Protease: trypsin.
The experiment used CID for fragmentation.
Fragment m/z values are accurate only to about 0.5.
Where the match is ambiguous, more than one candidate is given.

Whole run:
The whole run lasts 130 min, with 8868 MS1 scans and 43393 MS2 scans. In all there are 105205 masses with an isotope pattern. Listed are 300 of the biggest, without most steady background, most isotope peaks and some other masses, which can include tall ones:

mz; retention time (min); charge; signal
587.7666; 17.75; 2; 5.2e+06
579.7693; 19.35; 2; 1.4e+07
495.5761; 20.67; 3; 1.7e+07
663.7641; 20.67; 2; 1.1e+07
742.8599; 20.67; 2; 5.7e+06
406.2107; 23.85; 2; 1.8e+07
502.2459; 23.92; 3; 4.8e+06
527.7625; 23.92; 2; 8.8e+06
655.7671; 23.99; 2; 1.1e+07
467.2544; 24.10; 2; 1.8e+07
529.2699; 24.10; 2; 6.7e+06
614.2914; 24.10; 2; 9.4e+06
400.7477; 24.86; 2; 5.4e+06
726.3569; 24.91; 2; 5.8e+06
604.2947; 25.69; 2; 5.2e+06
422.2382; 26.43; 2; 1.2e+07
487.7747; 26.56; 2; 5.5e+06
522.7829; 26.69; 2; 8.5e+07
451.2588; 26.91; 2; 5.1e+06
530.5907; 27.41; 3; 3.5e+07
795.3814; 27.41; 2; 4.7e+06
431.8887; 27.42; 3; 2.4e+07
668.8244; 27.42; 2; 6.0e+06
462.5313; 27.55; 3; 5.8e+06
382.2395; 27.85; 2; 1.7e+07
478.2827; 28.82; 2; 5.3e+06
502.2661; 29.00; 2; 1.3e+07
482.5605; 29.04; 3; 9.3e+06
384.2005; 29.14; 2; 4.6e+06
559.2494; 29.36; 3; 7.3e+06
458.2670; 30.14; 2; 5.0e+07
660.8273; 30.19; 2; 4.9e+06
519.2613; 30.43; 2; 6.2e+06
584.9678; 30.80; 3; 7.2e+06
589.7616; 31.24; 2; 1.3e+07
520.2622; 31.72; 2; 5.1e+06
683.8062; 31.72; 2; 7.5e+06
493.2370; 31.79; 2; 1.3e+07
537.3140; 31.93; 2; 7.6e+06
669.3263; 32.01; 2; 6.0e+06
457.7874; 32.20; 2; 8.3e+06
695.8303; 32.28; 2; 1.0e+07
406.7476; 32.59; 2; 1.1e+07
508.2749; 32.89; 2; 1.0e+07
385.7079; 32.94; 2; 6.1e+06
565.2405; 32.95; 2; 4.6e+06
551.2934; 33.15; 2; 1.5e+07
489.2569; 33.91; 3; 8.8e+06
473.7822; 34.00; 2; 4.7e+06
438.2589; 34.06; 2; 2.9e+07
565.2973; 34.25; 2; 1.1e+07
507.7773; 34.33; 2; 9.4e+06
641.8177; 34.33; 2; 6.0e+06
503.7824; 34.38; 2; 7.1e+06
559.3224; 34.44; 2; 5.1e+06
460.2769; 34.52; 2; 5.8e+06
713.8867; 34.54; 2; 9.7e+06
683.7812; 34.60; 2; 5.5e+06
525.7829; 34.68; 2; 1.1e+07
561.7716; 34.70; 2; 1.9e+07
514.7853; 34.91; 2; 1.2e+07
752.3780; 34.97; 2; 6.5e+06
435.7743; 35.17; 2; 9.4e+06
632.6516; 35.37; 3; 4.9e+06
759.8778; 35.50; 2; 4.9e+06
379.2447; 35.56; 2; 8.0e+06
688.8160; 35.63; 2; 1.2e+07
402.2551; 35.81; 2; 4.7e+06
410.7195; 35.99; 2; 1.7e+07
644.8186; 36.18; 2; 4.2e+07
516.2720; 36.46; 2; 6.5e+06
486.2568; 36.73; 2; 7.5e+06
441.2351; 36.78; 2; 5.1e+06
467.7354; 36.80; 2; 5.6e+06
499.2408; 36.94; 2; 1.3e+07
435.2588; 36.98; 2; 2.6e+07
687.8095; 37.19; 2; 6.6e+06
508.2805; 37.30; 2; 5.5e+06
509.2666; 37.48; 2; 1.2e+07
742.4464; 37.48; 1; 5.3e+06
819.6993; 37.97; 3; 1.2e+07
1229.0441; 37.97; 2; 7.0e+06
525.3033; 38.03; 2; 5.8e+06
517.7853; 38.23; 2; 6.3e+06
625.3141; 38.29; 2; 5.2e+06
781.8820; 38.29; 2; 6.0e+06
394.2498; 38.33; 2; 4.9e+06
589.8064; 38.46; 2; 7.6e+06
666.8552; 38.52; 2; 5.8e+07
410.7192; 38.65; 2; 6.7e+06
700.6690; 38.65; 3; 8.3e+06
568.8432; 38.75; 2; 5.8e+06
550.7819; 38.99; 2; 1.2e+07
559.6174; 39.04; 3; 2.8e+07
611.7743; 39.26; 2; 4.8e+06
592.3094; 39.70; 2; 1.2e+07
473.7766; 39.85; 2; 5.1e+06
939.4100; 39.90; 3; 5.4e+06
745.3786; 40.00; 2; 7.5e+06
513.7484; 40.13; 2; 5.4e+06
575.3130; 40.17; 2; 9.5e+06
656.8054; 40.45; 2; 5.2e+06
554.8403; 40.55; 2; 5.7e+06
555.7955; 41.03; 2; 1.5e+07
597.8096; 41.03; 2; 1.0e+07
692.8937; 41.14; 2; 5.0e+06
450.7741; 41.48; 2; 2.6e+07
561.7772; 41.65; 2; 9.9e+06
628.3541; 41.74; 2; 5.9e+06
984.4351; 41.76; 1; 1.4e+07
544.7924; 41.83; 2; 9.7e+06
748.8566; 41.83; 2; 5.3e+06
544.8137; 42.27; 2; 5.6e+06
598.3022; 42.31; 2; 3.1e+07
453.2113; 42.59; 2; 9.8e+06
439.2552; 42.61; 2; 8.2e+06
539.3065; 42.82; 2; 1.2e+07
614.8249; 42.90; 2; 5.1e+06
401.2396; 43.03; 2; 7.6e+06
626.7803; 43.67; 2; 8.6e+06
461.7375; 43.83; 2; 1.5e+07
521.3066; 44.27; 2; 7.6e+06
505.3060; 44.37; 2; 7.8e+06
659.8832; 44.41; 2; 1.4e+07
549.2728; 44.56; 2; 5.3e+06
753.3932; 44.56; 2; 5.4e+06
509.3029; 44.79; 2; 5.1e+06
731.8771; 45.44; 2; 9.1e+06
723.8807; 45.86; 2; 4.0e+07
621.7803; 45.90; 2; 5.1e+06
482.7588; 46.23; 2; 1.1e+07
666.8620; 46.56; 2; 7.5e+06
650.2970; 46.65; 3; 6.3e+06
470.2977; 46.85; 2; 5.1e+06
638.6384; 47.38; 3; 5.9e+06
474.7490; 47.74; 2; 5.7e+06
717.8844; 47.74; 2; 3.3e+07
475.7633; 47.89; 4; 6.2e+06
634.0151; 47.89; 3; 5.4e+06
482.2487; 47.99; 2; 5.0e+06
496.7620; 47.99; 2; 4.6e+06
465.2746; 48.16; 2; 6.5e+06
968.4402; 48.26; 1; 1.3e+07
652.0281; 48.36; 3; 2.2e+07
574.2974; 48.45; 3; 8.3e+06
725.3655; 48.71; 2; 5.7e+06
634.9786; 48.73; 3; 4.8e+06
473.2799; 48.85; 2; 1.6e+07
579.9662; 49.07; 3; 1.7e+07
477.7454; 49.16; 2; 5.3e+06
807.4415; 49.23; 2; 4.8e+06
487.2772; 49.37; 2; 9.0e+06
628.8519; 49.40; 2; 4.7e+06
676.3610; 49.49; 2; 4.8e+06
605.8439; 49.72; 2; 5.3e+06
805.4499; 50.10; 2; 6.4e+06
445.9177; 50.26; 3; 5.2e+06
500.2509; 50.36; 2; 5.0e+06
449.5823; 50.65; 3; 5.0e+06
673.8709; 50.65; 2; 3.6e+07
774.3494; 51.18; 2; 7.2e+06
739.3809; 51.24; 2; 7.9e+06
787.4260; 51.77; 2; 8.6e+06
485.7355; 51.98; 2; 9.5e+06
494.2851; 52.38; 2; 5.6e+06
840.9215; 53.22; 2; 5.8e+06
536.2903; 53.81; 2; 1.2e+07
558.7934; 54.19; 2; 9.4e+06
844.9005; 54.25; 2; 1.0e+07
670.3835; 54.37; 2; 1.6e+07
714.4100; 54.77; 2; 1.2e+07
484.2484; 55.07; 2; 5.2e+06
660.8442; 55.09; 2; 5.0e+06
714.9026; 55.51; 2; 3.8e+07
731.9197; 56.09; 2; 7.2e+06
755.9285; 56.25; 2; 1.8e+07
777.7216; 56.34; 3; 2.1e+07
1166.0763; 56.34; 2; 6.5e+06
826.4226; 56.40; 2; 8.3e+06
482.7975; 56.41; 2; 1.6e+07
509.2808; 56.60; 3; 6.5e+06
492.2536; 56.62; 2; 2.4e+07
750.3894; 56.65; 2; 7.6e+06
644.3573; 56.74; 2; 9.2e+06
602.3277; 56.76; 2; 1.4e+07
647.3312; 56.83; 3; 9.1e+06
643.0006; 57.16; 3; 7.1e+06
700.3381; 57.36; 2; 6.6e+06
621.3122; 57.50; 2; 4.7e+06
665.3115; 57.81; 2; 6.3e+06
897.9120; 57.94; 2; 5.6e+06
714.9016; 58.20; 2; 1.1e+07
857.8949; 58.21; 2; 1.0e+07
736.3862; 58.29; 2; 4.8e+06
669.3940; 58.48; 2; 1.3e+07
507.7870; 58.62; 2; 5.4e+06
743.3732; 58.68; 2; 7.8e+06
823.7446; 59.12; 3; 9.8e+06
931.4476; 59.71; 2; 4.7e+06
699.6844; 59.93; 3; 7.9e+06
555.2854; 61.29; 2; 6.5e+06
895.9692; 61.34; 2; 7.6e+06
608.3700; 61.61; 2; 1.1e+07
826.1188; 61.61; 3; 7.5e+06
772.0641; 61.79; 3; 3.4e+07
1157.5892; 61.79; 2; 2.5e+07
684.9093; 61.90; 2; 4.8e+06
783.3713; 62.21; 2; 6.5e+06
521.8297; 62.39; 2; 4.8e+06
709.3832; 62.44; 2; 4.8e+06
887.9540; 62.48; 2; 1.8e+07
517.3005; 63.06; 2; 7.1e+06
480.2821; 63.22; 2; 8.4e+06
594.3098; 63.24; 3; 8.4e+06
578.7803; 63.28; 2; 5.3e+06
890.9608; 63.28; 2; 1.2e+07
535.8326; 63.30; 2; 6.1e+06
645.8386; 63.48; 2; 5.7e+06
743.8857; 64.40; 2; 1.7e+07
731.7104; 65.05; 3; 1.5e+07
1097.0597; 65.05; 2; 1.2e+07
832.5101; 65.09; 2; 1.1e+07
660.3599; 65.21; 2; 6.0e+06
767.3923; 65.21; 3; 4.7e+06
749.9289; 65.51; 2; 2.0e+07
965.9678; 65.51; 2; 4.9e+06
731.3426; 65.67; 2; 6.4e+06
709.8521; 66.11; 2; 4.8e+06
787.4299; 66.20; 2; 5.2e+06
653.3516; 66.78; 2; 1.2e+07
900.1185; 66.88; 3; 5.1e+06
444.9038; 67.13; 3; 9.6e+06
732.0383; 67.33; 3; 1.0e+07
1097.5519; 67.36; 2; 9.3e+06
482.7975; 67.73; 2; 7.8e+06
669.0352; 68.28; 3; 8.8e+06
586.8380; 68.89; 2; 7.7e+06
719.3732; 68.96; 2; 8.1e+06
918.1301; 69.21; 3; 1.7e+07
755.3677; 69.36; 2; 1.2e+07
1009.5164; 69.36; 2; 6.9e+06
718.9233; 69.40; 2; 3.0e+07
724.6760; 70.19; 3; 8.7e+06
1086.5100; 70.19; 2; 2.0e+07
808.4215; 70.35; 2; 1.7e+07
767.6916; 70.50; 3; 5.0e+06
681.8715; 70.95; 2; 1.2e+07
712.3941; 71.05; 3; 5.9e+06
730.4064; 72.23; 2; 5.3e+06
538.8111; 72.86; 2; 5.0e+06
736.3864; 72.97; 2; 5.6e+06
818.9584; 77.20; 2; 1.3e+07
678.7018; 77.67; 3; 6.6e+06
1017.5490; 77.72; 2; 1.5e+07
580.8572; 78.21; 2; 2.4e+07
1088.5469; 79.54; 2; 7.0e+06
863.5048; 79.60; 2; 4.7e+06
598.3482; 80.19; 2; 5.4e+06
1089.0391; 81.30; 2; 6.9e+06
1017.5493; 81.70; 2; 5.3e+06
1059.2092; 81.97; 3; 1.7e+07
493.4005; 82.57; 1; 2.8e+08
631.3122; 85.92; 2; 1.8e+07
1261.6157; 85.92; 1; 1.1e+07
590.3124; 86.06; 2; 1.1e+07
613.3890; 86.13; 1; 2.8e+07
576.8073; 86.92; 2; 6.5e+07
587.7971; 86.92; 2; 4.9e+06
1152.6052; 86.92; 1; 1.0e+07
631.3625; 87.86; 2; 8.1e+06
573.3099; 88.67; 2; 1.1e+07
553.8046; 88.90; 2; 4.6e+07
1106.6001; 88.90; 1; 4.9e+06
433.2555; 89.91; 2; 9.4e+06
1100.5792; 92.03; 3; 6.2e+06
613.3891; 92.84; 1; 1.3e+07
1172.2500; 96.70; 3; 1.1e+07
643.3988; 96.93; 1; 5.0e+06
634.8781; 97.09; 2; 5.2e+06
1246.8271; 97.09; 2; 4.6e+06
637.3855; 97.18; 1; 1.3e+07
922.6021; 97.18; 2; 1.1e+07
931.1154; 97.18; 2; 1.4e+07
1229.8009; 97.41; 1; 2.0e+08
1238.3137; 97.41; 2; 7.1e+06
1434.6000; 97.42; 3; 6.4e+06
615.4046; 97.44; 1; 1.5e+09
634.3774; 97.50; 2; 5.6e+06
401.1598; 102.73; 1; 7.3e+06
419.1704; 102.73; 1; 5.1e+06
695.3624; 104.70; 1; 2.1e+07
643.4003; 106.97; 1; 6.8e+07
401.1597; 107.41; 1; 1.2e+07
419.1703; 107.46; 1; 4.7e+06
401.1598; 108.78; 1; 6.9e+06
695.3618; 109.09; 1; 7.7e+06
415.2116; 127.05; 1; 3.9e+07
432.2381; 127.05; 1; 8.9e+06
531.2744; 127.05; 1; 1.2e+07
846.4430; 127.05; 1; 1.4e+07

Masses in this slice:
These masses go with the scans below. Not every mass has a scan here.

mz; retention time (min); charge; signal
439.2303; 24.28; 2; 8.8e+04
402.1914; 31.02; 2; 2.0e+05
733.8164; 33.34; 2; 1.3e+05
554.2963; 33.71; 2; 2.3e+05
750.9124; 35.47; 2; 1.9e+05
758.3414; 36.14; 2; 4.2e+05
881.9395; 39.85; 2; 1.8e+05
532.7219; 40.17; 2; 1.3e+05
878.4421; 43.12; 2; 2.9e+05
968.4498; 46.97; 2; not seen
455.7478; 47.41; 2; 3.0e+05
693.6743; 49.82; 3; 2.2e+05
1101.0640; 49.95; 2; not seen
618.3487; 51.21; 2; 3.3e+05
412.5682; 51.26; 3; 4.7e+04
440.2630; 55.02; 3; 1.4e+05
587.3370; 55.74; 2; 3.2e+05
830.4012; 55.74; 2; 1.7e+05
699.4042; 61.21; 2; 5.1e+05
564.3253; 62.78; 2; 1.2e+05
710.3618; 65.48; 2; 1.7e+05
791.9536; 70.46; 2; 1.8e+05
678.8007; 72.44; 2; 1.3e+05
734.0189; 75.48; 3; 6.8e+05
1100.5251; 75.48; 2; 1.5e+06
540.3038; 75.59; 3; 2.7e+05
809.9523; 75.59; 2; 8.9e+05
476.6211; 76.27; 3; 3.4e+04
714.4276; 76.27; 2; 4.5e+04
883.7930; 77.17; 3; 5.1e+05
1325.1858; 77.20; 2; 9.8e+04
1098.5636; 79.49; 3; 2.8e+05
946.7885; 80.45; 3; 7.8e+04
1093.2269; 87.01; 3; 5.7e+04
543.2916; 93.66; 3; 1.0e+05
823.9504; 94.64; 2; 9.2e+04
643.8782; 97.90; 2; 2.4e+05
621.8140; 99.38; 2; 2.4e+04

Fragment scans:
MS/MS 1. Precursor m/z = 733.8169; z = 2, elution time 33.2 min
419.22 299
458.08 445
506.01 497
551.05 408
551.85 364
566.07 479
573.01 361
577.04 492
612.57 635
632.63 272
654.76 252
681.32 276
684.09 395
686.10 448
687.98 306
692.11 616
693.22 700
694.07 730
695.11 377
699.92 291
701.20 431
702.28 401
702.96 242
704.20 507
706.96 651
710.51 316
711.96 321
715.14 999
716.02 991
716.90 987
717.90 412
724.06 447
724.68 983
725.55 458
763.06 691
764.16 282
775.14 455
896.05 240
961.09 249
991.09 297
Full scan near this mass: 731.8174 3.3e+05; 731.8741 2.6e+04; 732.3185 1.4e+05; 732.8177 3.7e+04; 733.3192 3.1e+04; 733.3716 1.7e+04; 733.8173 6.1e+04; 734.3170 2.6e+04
Peaks accounted for: 724.68: precursor-H2O^2, 763.06: y7, 692.11: y6, 704.20: b7, 506.01: y4, 577.04: y5, 775.14: b8, 686.10: b7-H2O, 573.01: b6-H2O, 991.09: y9, 764.16: y7 M+1, 632.63: y12^2, 961.09: b10
Likeliest peptide: DSATTDLADASDER - 99%

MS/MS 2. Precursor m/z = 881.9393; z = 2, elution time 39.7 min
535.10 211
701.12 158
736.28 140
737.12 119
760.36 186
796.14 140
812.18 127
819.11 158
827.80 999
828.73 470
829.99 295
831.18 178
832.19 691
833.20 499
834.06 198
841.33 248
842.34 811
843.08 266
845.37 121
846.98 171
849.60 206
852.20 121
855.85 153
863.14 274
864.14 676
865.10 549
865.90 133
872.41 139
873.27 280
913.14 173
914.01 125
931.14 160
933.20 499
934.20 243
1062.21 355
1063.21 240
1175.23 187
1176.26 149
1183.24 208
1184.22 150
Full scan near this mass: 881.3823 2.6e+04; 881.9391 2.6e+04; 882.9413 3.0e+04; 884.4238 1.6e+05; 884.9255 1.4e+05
Peaks accounted for: 832.19: y8, 933.20: y9, 1062.21: y10, 829.99: b8, 934.20: y9 M+1, 1063.21: y10 M+1, 535.10: y5, 1175.23: y11, 760.36: y14^2, 831.18: b8 M+1, 913.14: b9-H2O, 931.14: b9, 701.12: b7, 1176.26: y11 M+1, 812.18: b8-H2O, 914.01: b9-H2O M+1
Likeliest peptide: VSGESQLETPTVDVSSK - 90%

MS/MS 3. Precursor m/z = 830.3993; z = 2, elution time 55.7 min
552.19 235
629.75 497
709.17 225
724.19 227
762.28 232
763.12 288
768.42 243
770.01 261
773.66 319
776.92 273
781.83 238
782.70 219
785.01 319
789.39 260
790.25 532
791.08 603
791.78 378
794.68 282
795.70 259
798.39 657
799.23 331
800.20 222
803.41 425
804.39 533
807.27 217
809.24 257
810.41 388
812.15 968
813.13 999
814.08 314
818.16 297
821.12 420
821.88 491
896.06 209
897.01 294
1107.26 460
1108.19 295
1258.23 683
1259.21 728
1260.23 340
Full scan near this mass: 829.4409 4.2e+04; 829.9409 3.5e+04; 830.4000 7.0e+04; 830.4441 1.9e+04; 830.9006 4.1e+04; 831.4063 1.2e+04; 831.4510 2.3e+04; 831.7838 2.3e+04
Peaks accounted for: 629.75: y10^2, 821.12: precursor-H2O^2, 552.19: y4
Likeliest peptide: INSSPYDIM(ox)AELYK - 90%

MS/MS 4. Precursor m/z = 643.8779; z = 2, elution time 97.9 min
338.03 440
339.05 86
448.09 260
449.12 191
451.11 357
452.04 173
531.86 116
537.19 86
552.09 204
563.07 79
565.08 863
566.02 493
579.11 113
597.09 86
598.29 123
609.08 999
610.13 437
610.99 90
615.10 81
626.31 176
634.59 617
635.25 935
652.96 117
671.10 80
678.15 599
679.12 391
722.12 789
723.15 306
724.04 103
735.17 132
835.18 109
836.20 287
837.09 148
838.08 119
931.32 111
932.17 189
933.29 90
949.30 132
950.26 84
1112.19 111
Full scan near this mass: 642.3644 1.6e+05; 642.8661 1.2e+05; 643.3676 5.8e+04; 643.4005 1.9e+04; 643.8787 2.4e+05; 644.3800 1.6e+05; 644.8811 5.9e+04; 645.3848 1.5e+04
Peaks accounted for: 609.08: y5, 565.08: b5, 722.12: y6, 634.59: precursor-H2O^2, 678.15: b6, 338.03: y2 or b3, 610.13: y5 M+1, 451.11: y3, 723.15: y6 M+1, 836.20: b8, 552.09: y4, 452.04: b4, 837.09: b8 M+1, 735.17: b7, 949.30: y8 or b9, 531.86: y9^2, 931.32: b9-H2O or y8-H2O, 835.18: y7
Likeliest peptide: (pyro)-QLLNILGTIYR - 99%

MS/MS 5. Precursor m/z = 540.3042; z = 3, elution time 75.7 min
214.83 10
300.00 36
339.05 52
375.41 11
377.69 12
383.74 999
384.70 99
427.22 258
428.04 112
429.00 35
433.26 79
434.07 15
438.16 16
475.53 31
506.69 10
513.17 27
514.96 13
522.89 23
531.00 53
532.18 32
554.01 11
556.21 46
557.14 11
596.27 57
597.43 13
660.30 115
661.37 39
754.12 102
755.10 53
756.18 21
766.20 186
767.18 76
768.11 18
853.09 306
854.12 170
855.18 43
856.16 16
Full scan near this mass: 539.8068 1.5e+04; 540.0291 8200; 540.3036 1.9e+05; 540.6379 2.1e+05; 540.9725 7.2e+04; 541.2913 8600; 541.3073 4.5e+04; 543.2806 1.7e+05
Peaks accounted for: 383.74: y7^2, 853.09: b7, 427.22: b7^2, 766.20: y7, 854.12: b7 M+1, 660.30: y12^2, 754.12: b6, 433.26: y8^2, 767.18: y7 M+1, 596.27: b10^2, 755.10: b6 M+1, 556.21: y5, 300.00: b2, 475.53: b8^2, 557.14: y5 M+1
Likeliest peptide: IWPEDLVPLQPVGR - 90%

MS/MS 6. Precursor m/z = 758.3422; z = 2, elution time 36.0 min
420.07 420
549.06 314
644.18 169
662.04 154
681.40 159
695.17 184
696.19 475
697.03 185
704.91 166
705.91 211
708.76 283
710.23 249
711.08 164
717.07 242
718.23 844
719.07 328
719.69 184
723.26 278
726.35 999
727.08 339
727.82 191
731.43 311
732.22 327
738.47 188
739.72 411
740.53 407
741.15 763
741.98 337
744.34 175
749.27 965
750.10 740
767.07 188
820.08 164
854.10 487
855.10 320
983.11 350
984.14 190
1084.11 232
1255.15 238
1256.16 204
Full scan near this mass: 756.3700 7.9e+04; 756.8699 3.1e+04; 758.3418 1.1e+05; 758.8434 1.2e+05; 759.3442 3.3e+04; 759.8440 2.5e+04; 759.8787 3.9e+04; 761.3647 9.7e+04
Peaks accounted for: 749.27: precursor-H2O^2, 854.10: y8, 696.19: y6, 420.07: y4, 983.11: y9, 855.10: y8 M+1, 549.06: y5, 1255.15: y12, 1084.11: y10, 1256.16: y12 M+1, 984.14: y9 M+1, 767.07: y7, 697.03: y6 M+1, 644.18: b6-H2O, 820.08: b8, 662.04: b6
Likeliest peptide: M(ox)LGNTESAFESASR - 99%

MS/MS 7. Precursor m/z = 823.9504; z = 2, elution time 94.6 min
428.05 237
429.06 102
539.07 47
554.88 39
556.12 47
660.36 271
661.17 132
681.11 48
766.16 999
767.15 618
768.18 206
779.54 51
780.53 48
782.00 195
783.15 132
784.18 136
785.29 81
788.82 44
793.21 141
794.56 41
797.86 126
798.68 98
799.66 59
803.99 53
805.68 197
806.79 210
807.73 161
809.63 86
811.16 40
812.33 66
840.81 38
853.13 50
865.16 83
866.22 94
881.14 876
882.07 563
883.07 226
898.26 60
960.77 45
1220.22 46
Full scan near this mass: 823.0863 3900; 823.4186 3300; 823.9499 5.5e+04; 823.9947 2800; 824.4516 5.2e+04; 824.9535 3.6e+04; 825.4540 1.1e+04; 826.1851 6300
Peaks accounted for: 766.16: y7, 881.14: b7, 767.15: y7 M+1, 882.07: b7 M+1, 660.36: y12^2, 428.05: y4, 782.00: b6, 865.16: y8, 853.13: a7, 539.07: y5-NH3, 556.12: y5
Likeliest peptide: (fo)-IWPEDLVPLQPVGR - 30%

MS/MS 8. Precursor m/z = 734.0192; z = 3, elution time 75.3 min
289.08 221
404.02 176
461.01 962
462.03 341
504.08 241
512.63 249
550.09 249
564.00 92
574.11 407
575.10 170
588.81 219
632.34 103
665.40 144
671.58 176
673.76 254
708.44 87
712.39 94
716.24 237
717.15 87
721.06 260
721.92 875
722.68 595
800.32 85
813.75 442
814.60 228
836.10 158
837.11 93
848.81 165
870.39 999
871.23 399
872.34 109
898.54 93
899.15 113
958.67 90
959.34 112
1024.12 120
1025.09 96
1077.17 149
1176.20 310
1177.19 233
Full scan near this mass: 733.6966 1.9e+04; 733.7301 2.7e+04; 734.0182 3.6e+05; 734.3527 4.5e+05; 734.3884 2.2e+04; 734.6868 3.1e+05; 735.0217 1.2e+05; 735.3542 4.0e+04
Peaks accounted for: 870.39: b16^2, 461.01: y4, 813.75: b15^2, 574.11: y5, 462.03: y4 M+1, 1176.20: b11, 721.06: y6, 673.76: b13-H2O^2, 512.63: y9^2, 504.08: b5, 716.24: b7-H2O, 1177.19: b11 M+1, 289.08: y2, 588.81: b11^2, 404.02: y3, 575.10: y5 M+1, 848.81: y15^2, 836.10: y7, 1077.17: b10, 1024.12: y9, 899.15: b17^2, 959.34: y17^2, 632.34: b12^2, 1025.09: y9 M+1, 837.11: y7 M+1, 717.15: b7-H2O M+1
Likeliest peptide: GILGYTEDDLVSTDFIGDNR - 99%

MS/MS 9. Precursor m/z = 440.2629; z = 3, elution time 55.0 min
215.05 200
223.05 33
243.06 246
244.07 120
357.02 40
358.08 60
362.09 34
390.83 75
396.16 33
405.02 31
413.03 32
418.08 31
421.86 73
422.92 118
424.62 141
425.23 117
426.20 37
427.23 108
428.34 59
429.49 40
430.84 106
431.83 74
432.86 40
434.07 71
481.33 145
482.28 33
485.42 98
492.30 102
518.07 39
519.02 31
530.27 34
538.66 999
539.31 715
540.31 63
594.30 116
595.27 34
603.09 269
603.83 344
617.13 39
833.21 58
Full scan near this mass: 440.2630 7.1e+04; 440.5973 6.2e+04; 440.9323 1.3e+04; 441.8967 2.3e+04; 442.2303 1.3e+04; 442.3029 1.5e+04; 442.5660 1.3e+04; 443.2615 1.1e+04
Peaks accounted for: 539.31: y10^2, 603.83: y11^2, 243.06: b2, 215.05: a2, 481.33: y9^2, 424.62: y8^2, 594.30: y11-H2O^2, 358.08: b3, 396.16: y7^2
Likeliest peptide: IEDIGALHLIPK - 99%

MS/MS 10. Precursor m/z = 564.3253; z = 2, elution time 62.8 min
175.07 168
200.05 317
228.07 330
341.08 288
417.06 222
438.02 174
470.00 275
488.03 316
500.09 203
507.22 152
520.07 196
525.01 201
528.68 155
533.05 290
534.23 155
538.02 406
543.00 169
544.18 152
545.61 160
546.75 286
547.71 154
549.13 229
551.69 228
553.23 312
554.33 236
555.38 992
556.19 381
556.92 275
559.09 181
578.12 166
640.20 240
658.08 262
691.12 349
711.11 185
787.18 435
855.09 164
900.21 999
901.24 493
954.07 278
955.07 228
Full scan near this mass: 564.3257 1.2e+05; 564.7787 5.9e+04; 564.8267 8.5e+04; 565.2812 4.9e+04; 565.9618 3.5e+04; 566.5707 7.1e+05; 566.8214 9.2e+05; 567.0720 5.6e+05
Peaks accounted for: 900.21: y8, 555.38: precursor-H2O^2, 901.24: y8 M+1, 787.18: y7, 228.07: b2, 200.05: a2, 488.03: y4, 341.08: b3, 470.00: b4, 658.08: y6, 640.20: b6, 417.06: y3, 711.11: b7, 175.07: y1, 507.22: y9^2
Likeliest peptide: NILELGAEIR - 99%

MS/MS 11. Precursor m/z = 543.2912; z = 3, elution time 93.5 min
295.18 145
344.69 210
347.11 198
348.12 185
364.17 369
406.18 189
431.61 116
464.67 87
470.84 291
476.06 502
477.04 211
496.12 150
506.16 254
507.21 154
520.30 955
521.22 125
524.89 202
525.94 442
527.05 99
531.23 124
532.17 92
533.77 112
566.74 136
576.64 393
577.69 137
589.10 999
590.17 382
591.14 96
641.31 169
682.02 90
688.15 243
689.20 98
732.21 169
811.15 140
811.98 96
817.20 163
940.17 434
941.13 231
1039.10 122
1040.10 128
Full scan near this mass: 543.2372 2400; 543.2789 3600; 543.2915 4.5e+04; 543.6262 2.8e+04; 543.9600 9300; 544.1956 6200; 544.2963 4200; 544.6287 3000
Peaks accounted for: 589.10: y5, 520.30: b9^2, 476.06: y4, 940.17: b8, 576.64: b10^2, 590.17: y5 M+1, 470.84: b8^2, 688.15: y6, 941.13: b8 M+1, 477.04: y4 M+1, 344.69: y6^2, 732.21: b13-H2O^2, 295.18: y5^2, 689.20: y6 M+1
Likeliest peptide: DFLESYGKVLITDK - 35%; or DVRPPM(ox)VEVLDTLK - 15%

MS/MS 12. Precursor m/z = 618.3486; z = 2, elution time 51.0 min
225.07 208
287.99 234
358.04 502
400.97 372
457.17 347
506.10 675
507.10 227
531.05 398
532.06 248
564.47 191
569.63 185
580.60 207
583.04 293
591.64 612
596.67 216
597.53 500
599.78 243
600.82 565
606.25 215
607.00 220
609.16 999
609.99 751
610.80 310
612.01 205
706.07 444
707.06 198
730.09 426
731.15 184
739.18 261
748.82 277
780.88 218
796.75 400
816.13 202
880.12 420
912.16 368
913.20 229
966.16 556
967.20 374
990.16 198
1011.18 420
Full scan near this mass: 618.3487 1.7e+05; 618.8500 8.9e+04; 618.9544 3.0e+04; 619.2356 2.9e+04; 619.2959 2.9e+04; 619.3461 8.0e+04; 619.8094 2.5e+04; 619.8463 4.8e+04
Peaks accounted for: 609.16: precursor-H2O^2, 506.10: y4, 966.16: y8, 706.07: y6, 730.09: b6, 531.05: b9^2 or y9-H2O^2, 967.20: y8 M+1, 583.04: b5-H2O, 507.10: y4 M+1, 990.16: b8, 707.06: y6 M+1, 731.15: b6 M+1
Likeliest peptide: RIPYAELFAR - 90%

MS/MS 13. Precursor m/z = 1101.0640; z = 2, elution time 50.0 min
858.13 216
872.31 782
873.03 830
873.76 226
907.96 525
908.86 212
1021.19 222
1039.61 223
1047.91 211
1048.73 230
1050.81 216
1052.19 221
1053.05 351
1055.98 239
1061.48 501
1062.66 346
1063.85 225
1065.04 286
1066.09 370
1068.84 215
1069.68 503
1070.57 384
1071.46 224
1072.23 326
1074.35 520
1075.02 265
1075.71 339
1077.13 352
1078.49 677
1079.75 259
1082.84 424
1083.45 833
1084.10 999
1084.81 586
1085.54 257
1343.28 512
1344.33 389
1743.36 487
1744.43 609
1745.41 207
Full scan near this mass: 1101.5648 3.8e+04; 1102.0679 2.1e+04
Peaks accounted for: 872.31: y16^2, 907.96: y17^2, 1048.73: y20-H2O^2
Likeliest peptide: SAEVAPTTTPLQETETVEVAK - 55%

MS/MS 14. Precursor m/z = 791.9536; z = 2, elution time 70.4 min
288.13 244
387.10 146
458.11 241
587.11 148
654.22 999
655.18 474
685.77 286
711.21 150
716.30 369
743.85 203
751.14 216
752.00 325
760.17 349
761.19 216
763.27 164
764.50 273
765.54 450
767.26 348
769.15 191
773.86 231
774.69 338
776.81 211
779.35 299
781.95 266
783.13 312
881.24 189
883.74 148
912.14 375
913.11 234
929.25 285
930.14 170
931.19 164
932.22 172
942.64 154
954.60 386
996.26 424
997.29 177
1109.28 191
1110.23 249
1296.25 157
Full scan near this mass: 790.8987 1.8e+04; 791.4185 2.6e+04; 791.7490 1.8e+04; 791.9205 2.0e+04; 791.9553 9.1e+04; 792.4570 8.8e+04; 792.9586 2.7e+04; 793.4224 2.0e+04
Peaks accounted for: 654.22: y6, 655.18: y6 M+1, 996.26: y9, 767.26: y7, 783.13: precursor-H2O^2, 929.25: b8, 288.13: y2, 458.11: y4, 1109.28: y10, 881.24: y8, 997.29: y9 M+1, 930.14: b8 M+1, 587.11: b5, 387.10: y3
Likeliest peptide: VNM(ox)ILDNLPVAVIR - 50%; or VNM(ox)ILDNLPVAVLR - 50%

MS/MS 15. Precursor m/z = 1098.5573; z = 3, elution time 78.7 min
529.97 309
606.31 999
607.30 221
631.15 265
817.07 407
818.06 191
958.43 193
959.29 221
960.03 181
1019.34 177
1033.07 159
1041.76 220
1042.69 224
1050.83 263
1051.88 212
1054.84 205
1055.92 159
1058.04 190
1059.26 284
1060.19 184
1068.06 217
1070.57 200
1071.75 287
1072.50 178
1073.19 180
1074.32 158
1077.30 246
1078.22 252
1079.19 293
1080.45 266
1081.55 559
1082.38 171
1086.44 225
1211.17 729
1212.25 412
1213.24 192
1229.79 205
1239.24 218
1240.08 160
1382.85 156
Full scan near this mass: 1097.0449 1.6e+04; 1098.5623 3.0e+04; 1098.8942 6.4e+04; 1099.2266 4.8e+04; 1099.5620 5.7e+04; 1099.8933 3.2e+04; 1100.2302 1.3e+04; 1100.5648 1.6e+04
Peaks accounted for: 606.31: y11^2, 1211.17: y11, 1081.55: b21-H2O^2, 1212.25: y11 M+1, 817.07: y7, 529.97: y4, 1071.75: y20^2, 631.15: y5, 959.29: b19-H2O^2, 1041.76: b20^2, 1239.24: b24^2, 958.43: y18^2, 818.06: y7 M+1, 1033.07: b20-H2O^2, 1382.85: b27^2
Likeliest peptide: LINEPVEGEGNLLSQLASAM(ox)PPTVSVTPEER - 60%

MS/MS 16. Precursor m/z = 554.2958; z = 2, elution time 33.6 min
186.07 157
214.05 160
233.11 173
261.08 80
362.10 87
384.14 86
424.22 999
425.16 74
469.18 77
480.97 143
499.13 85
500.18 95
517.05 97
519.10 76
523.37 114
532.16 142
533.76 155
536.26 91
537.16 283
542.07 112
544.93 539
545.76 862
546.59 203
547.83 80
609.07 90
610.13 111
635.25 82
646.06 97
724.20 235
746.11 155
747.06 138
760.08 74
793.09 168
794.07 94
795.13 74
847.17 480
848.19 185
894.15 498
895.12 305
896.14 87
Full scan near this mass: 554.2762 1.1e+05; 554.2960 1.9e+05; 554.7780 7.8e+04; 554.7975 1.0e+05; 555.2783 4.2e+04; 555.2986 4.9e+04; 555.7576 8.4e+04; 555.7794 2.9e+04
Peaks accounted for: 424.22: y7^2, 545.76: precursor-H2O^2, 847.17: y7, 848.19: y7 M+1, 233.11: a2, 480.97: y8^2, 362.10: b3, 499.13: b4, 261.08: b2
Likeliest peptide: FITHEVSFK - 90%

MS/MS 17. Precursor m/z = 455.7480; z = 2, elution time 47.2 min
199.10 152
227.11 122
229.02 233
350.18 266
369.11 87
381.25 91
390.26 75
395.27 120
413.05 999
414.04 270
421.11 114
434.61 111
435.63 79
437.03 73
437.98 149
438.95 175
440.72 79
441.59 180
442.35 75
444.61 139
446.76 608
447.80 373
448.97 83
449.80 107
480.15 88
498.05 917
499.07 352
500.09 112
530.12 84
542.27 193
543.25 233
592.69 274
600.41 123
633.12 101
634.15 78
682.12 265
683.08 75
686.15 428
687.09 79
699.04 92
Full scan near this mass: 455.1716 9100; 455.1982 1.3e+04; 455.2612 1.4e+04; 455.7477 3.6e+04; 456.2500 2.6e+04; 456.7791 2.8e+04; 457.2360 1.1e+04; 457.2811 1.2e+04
Peaks accounted for: 413.05: y4, 498.05: b5, 446.76: precursor-H2O^2, 499.07: b5 M+1, 414.04: y4 M+1, 682.12: b7, 229.02: y2, 542.27: y5, 480.15: b5-H2O, 369.11: b4, 683.08: b7 M+1
Likeliest peptide: IGPTEPSPL - 55%

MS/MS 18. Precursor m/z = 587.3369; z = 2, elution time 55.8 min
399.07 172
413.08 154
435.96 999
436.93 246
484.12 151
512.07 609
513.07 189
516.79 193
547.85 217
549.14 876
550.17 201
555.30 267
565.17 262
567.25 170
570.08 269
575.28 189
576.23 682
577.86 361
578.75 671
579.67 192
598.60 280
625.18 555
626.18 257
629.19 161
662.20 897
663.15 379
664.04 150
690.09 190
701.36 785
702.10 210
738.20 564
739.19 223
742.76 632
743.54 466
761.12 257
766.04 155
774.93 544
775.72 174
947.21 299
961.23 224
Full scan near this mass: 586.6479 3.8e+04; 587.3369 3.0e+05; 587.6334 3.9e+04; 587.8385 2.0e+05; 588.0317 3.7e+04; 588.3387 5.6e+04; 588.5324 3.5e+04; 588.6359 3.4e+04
Peaks accounted for: 435.96: y3, 662.20: y5, 549.14: y4, 512.07: b5, 738.20: b7, 625.18: b6, 663.15: y5 M+1, 577.86: precursor-H2O^2, 947.21: y8, 761.12: y6, 626.18: b6 M+1, 436.93: y3 M+1, 739.19: b7 M+1, 550.17: y4 M+1, 513.07: b5 M+1, 413.08: b4
Likeliest peptide: LLDAVLLNM(ox)R - 95%

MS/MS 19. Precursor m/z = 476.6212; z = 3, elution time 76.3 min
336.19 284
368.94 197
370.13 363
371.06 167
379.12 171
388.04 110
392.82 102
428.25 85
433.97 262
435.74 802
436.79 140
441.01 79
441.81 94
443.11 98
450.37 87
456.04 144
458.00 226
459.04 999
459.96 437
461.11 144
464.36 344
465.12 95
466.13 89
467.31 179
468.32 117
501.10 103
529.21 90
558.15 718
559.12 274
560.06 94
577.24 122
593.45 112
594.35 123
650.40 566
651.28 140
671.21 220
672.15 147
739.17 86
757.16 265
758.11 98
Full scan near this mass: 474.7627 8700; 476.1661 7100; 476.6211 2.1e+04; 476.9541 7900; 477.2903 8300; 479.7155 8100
Peaks accounted for: 435.74: b9^2, 558.15: y5, 650.40: y12^2, 370.13: y3-H2O or b8-H2O^2, 464.36: b10^2, 336.19: y6^2, 559.12: y5 M+1, 757.16: b8, 671.21: y6, 379.12: b8^2, 577.24: b12^2, 388.04: y3, 501.10: y4, 392.82: y7^2, 443.11: y8^2, 758.11: b8 M+1, 529.21: y10^2
Likeliest peptide: GALEATTLIGLLQK - 99%

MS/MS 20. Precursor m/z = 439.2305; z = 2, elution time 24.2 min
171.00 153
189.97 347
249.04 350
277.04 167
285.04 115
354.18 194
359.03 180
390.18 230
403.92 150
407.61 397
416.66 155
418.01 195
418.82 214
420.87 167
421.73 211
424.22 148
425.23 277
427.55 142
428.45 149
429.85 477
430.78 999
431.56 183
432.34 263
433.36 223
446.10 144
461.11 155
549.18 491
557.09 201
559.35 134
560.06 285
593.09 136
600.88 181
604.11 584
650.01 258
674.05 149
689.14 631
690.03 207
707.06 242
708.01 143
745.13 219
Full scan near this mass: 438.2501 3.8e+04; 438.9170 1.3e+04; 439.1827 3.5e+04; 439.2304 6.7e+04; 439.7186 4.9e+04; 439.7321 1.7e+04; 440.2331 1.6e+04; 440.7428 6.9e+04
Peaks accounted for: 429.85: precursor-H2O^2, 707.06: y6, 745.13: b7, 354.18: y6^2, 171.00: b2, 446.10: y4, 708.01: y6 M+1, 593.09: y5, 285.04: b3
Likeliest peptide: GINFANKN - 90%

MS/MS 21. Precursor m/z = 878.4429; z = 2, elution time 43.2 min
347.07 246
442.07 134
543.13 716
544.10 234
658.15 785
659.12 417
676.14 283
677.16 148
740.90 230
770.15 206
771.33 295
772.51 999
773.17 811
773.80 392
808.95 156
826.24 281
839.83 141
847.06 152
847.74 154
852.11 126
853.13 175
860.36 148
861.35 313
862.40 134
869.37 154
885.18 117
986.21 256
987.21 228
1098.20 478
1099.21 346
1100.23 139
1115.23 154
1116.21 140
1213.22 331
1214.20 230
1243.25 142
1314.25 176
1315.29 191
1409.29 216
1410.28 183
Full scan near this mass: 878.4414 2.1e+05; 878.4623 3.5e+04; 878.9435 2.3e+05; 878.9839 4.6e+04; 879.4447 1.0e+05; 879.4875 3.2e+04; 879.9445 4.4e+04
Peaks accounted for: 658.15: y6, 543.13: y5, 1098.20: b10, 659.12: y6 M+1, 1099.21: b10 M+1, 1213.22: b11, 771.33: y7, 986.21: y9, 347.07: y3, 544.10: y5 M+1, 1214.20: b11 M+1, 1409.29: b13, 770.15: b7, 1410.28: b13 M+1, 1314.25: y12, 853.13: b8-H2O, 1115.23: y10, 869.37: precursor-H2O^2, 1243.25: y11, 442.07: b4, 885.18: y8
Likeliest peptide: NVEVAQETNLDPVAEK - 99%

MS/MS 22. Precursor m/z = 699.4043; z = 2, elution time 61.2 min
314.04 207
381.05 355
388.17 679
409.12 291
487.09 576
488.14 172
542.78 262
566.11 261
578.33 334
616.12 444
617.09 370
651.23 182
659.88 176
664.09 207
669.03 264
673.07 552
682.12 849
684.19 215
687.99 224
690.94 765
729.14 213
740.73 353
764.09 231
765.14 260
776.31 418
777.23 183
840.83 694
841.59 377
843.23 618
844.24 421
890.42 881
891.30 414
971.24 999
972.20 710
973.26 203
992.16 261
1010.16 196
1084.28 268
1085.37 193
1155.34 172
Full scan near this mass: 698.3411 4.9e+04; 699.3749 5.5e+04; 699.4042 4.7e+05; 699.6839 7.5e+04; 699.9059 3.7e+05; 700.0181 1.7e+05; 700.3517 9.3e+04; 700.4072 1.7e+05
Peaks accounted for: 971.24: y8, 972.20: y8 M+1, 388.17: y3, 843.23: y7, 487.09: y4, 616.12: y5, 844.24: y7 M+1, 578.33: y10^2, 409.12: b4-H2O, 1084.28: y9, 669.03: b6, 542.78: y9^2, 992.16: b9-H2O, 765.14: b7-NH3, 764.09: b7-H2O, 729.14: y6, 314.04: b3, 1010.16: b9, 1085.37: y9 M+1, 651.23: b6-H2O, 488.14: y4 M+1, 1155.34: y10
Likeliest peptide: ELAIQNLEVLQK - 99%

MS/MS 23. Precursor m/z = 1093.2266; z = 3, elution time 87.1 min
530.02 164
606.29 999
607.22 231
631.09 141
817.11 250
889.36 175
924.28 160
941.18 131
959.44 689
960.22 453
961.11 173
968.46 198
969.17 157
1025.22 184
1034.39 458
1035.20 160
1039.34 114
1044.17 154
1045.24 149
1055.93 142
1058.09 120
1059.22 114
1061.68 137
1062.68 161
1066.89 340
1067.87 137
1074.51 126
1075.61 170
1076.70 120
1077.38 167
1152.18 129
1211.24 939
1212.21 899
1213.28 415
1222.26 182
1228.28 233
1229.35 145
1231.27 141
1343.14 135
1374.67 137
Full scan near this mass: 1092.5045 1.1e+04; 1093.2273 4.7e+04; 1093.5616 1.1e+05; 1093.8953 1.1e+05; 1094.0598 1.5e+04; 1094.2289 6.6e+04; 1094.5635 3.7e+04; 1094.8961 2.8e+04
Peaks accounted for: 606.29: y11^2, 1211.24: y11, 1212.21: y11 M+1, 959.44: b19-H2O^2, 1034.39: b20^2, 817.11: y7, 968.46: b19^2, 889.36: b17^2, 530.02: y4, 1231.27: b24^2, 631.09: y5, 1374.67: b27^2, 1152.18: b11
Likeliest peptide: LINEPVEGEGNLLSQLASAMPPTVSVTPEER - 60%

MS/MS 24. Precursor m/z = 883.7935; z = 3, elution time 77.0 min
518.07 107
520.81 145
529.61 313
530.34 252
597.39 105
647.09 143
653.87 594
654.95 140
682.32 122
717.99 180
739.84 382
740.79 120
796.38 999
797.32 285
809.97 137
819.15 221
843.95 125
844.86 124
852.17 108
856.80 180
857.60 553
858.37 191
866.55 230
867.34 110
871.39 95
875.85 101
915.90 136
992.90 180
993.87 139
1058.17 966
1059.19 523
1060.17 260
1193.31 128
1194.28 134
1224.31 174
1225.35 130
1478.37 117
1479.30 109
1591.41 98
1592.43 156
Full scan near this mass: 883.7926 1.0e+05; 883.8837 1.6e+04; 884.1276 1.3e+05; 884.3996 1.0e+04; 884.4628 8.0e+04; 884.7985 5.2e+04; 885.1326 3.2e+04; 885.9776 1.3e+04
Peaks accounted for: 796.38: b15^2, 1058.17: y10, 653.87: b12^2, 1059.19: y10 M+1, 739.84: b14^2, 529.61: y10^2, 819.15: y7, 992.90: b20-H2O^2, 717.99: y6, 647.09: y5, 915.90: b18^2, 1193.31: b11, 682.32: b13^2, 1478.37: b14, 1479.30: b14 M+1, 518.07: y4, 871.39: b17-H2O^2
Likeliest peptide: IPIVNPSTEEIIGDIPAATAEDVER - 90%

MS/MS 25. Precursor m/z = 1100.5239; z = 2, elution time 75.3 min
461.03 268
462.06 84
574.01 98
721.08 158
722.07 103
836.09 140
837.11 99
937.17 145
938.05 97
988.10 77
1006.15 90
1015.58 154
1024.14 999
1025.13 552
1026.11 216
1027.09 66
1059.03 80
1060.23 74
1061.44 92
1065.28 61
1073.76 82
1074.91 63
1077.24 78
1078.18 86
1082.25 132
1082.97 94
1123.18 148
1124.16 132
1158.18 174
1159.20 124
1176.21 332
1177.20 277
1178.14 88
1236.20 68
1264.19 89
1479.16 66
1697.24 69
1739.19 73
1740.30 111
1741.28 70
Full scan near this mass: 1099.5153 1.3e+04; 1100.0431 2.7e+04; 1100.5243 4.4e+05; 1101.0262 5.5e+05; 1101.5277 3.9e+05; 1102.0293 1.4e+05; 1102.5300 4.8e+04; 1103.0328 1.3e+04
The same neutral mass as scan 8, in a different charge state and at about the same time. The peaks in common include that scan's b10, b11, y4, y5, y6, y7 and y9.
Peaks accounted for: 1024.14: y9, 1025.13: y9 M+1, 1176.21: b11, 1177.20: b11 M+1, 461.03: y4, 1158.18: b11-H2O, 721.08: y6, 1015.58: y18^2, 1123.18: y10, 937.17: y8, 836.09: y7, 1124.16: y10 M+1, 1159.20: b11-H2O M+1, 574.01: y5, 938.05: y8 M+1, 1006.15: y9-H2O or y18-H2O^2, 462.06: y4 M+1, 1077.24: b10, 1236.20: y11
Likeliest peptide: GILGYTEDDLVSTDFIGDNR - 99%

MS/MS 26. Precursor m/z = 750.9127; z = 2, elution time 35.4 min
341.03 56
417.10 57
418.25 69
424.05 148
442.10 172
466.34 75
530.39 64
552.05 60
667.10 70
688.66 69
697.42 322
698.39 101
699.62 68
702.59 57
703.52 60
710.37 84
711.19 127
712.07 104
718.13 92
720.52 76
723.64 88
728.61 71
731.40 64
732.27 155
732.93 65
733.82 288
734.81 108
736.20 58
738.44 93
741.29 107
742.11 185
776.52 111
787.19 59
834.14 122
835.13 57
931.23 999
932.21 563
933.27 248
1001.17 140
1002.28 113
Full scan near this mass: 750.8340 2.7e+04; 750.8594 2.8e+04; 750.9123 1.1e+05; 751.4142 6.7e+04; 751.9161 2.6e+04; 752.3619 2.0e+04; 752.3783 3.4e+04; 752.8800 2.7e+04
Peaks accounted for: 931.23: y9, 442.10: b5, 424.05: b5-H2O, 834.14: y8, 667.10: b7, 736.20: a8, 835.13: y8 M+1, 341.03: b4
Likeliest peptide: (pyro)-QSAATKPPPAPSPLR - 90%

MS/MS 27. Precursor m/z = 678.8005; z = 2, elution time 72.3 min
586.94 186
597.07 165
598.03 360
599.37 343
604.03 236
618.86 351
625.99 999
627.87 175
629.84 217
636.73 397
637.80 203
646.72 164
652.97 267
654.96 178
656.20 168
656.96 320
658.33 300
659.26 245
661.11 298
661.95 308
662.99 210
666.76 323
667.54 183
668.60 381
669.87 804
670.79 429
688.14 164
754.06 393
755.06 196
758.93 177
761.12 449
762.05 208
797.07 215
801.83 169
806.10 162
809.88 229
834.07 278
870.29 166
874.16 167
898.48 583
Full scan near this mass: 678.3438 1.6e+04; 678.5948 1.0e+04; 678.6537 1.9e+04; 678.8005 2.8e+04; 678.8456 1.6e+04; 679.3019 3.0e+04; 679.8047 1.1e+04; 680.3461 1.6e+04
Peaks accounted for: 669.87: precursor-H2O^2, 761.12: y5, 762.05: y5 M+1
Likeliest peptide: DM(ox)GYLYFFER - 90%

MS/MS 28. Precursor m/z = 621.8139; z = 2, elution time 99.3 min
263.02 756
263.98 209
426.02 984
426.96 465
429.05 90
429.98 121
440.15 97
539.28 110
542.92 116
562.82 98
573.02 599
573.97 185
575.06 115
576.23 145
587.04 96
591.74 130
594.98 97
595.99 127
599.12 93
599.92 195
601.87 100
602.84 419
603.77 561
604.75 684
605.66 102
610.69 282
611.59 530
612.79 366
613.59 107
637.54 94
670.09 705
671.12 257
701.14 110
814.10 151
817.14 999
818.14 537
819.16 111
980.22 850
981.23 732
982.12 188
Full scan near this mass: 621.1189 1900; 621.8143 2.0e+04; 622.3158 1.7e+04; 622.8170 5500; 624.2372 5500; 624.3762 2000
Peaks accounted for: 817.14: b7, 426.02: y3, 980.22: b8, 263.02: y2, 670.09: b6, 573.02: y4, 818.14: b7 M+1, 671.12: b6 M+1, 573.97: y4 M+1, 814.10: y7, 701.14: y6, 599.12: b5, 429.05: b3
Likeliest peptide: WIELGAFYPF - 98%

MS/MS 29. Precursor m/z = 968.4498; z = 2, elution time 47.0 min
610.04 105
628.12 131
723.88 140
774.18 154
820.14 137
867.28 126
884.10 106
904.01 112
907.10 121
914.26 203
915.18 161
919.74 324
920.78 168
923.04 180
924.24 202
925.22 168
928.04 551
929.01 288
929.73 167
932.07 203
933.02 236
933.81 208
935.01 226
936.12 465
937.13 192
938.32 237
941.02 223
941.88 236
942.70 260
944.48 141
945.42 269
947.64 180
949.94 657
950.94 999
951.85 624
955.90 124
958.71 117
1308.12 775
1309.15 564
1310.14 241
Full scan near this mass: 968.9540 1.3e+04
Peaks accounted for: nothing assigned
Likeliest peptide: not identified

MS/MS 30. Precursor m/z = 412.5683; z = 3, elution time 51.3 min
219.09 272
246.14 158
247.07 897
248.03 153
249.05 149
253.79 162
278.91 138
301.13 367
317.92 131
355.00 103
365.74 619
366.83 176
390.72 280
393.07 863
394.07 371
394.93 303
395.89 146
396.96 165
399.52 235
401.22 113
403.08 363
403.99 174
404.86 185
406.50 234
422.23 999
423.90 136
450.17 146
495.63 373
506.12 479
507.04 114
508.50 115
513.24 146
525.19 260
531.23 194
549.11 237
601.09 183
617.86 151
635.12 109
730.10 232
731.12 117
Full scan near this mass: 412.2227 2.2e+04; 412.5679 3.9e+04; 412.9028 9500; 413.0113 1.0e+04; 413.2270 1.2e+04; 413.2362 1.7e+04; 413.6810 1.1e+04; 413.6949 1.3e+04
Peaks accounted for: 422.23: b7^2, 393.07: y3, 365.74: b6^2, 506.12: y4, 495.63: b8^2, 301.13: b5^2, 406.50: precursor-H2O^3, 730.10: b6, 531.23: b9^2 or y9-H2O^2, 601.09: b5, 246.14: y2, 317.92: y5^2, 731.12: b6 M+1, 507.04: y4 M+1, 635.12: y5
Likeliest peptide: RIPYAELFAR - 99%

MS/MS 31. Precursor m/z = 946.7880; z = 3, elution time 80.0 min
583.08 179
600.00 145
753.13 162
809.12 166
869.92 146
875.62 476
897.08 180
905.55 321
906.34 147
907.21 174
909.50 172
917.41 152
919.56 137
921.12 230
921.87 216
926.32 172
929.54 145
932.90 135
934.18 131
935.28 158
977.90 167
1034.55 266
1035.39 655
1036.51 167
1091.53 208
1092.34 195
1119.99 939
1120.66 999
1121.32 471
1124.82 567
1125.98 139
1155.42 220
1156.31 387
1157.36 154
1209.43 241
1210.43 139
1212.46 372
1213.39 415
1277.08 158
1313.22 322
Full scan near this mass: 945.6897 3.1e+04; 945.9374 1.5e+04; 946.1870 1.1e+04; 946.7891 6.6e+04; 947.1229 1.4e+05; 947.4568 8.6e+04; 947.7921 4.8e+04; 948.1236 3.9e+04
Peaks accounted for: 1119.99: y21^2, 1035.39: y19^2, 875.62: y25^3, 1212.46: y23^2, 1155.42: y22^2, 1091.53: y20^2 or y10-H2O, 977.90: y18^2, 809.12: b16^2, 1277.08: y24^2
Likeliest peptide: TLAENAGLDAM(ox)EIIASLYSEHSSGNTK - 90%

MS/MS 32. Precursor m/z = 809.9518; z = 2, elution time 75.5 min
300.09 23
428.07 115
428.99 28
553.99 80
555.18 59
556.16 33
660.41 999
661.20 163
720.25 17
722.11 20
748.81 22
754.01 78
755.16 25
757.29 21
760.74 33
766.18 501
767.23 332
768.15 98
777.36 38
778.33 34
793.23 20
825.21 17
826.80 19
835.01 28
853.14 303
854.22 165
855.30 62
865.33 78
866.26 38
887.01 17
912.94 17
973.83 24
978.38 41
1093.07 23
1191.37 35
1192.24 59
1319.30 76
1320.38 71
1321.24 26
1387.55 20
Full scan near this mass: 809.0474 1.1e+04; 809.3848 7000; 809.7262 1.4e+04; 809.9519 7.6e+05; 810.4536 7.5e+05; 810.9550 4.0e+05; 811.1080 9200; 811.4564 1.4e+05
The same neutral mass as scan 5, in a different charge state and at about the same time. Recurring here: that scan's b2, b6, b7, y7 and y12^2.
Peaks accounted for: 660.41: y12^2, 766.18: y7, 853.14: b7, 854.22: b7 M+1, 428.07: y4, 754.01: b6, 865.33: y8, 1319.30: y12, 1320.38: y12 M+1, 978.38: y9, 866.26: y8 M+1, 1191.37: b10, 428.99: y4 M+1, 835.01: b7-H2O, 755.16: b6 M+1, 300.09: b2, 1387.55: b12
Likeliest peptide: IWPEDLVPLQPVGR - 99%

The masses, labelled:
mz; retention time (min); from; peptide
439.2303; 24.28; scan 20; GINFANKN
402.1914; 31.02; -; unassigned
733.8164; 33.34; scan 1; DSATTDLADASDER
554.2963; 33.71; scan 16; FITHEVSFK
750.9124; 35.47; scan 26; (pyro)-QSAATKPPPAPSPLR
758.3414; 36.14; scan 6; M(ox)LGNTESAFESASR
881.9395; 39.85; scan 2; VSGESQLETPTVDVSSK
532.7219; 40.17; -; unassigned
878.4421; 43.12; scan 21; NVEVAQETNLDPVAEK
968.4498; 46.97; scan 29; unassigned
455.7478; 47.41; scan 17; IGPTEPSPL (uncertain)
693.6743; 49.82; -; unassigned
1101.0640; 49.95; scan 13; SAEVAPTTTPLQETETVEVAK (uncertain)
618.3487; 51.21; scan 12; RIPYAELFAR
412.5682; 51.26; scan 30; RIPYAELFAR
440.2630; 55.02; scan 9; IEDIGALHLIPK
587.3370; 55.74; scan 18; LLDAVLLNM(ox)R
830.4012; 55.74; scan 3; INSSPYDIM(ox)AELYK
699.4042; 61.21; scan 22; ELAIQNLEVLQK
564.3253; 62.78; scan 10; NILELGAEIR
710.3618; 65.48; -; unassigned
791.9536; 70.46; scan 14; VNM(ox)ILDNLPVAVIR (I or L uncertain)
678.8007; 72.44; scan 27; DM(ox)GYLYFFER
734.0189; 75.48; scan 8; GILGYTEDDLVSTDFIGDNR
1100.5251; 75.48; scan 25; GILGYTEDDLVSTDFIGDNR
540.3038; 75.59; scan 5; IWPEDLVPLQPVGR
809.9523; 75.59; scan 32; IWPEDLVPLQPVGR
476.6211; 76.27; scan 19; GALEATTLIGLLQK
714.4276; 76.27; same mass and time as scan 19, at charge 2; GALEATTLIGLLQK
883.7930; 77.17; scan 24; IPIVNPSTEEIIGDIPAATAEDVER
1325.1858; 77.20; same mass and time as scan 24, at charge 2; IPIVNPSTEEIIGDIPAATAEDVER
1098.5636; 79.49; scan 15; LINEPVEGEGNLLSQLASAM(ox)PPTVSVTPEER (uncertain)
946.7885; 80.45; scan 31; TLAENAGLDAM(ox)EIIASLYSEHSSGNTK
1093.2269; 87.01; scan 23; LINEPVEGEGNLLSQLASAMPPTVSVTPEER (uncertain)
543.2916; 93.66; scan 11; DFLESYGKVLITDK (only a guess)
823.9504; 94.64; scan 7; (fo)-IWPEDLVPLQPVGR (only a guess)
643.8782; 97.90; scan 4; (pyro)-QLLNILGTIYR
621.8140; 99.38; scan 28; WIELGAFYPF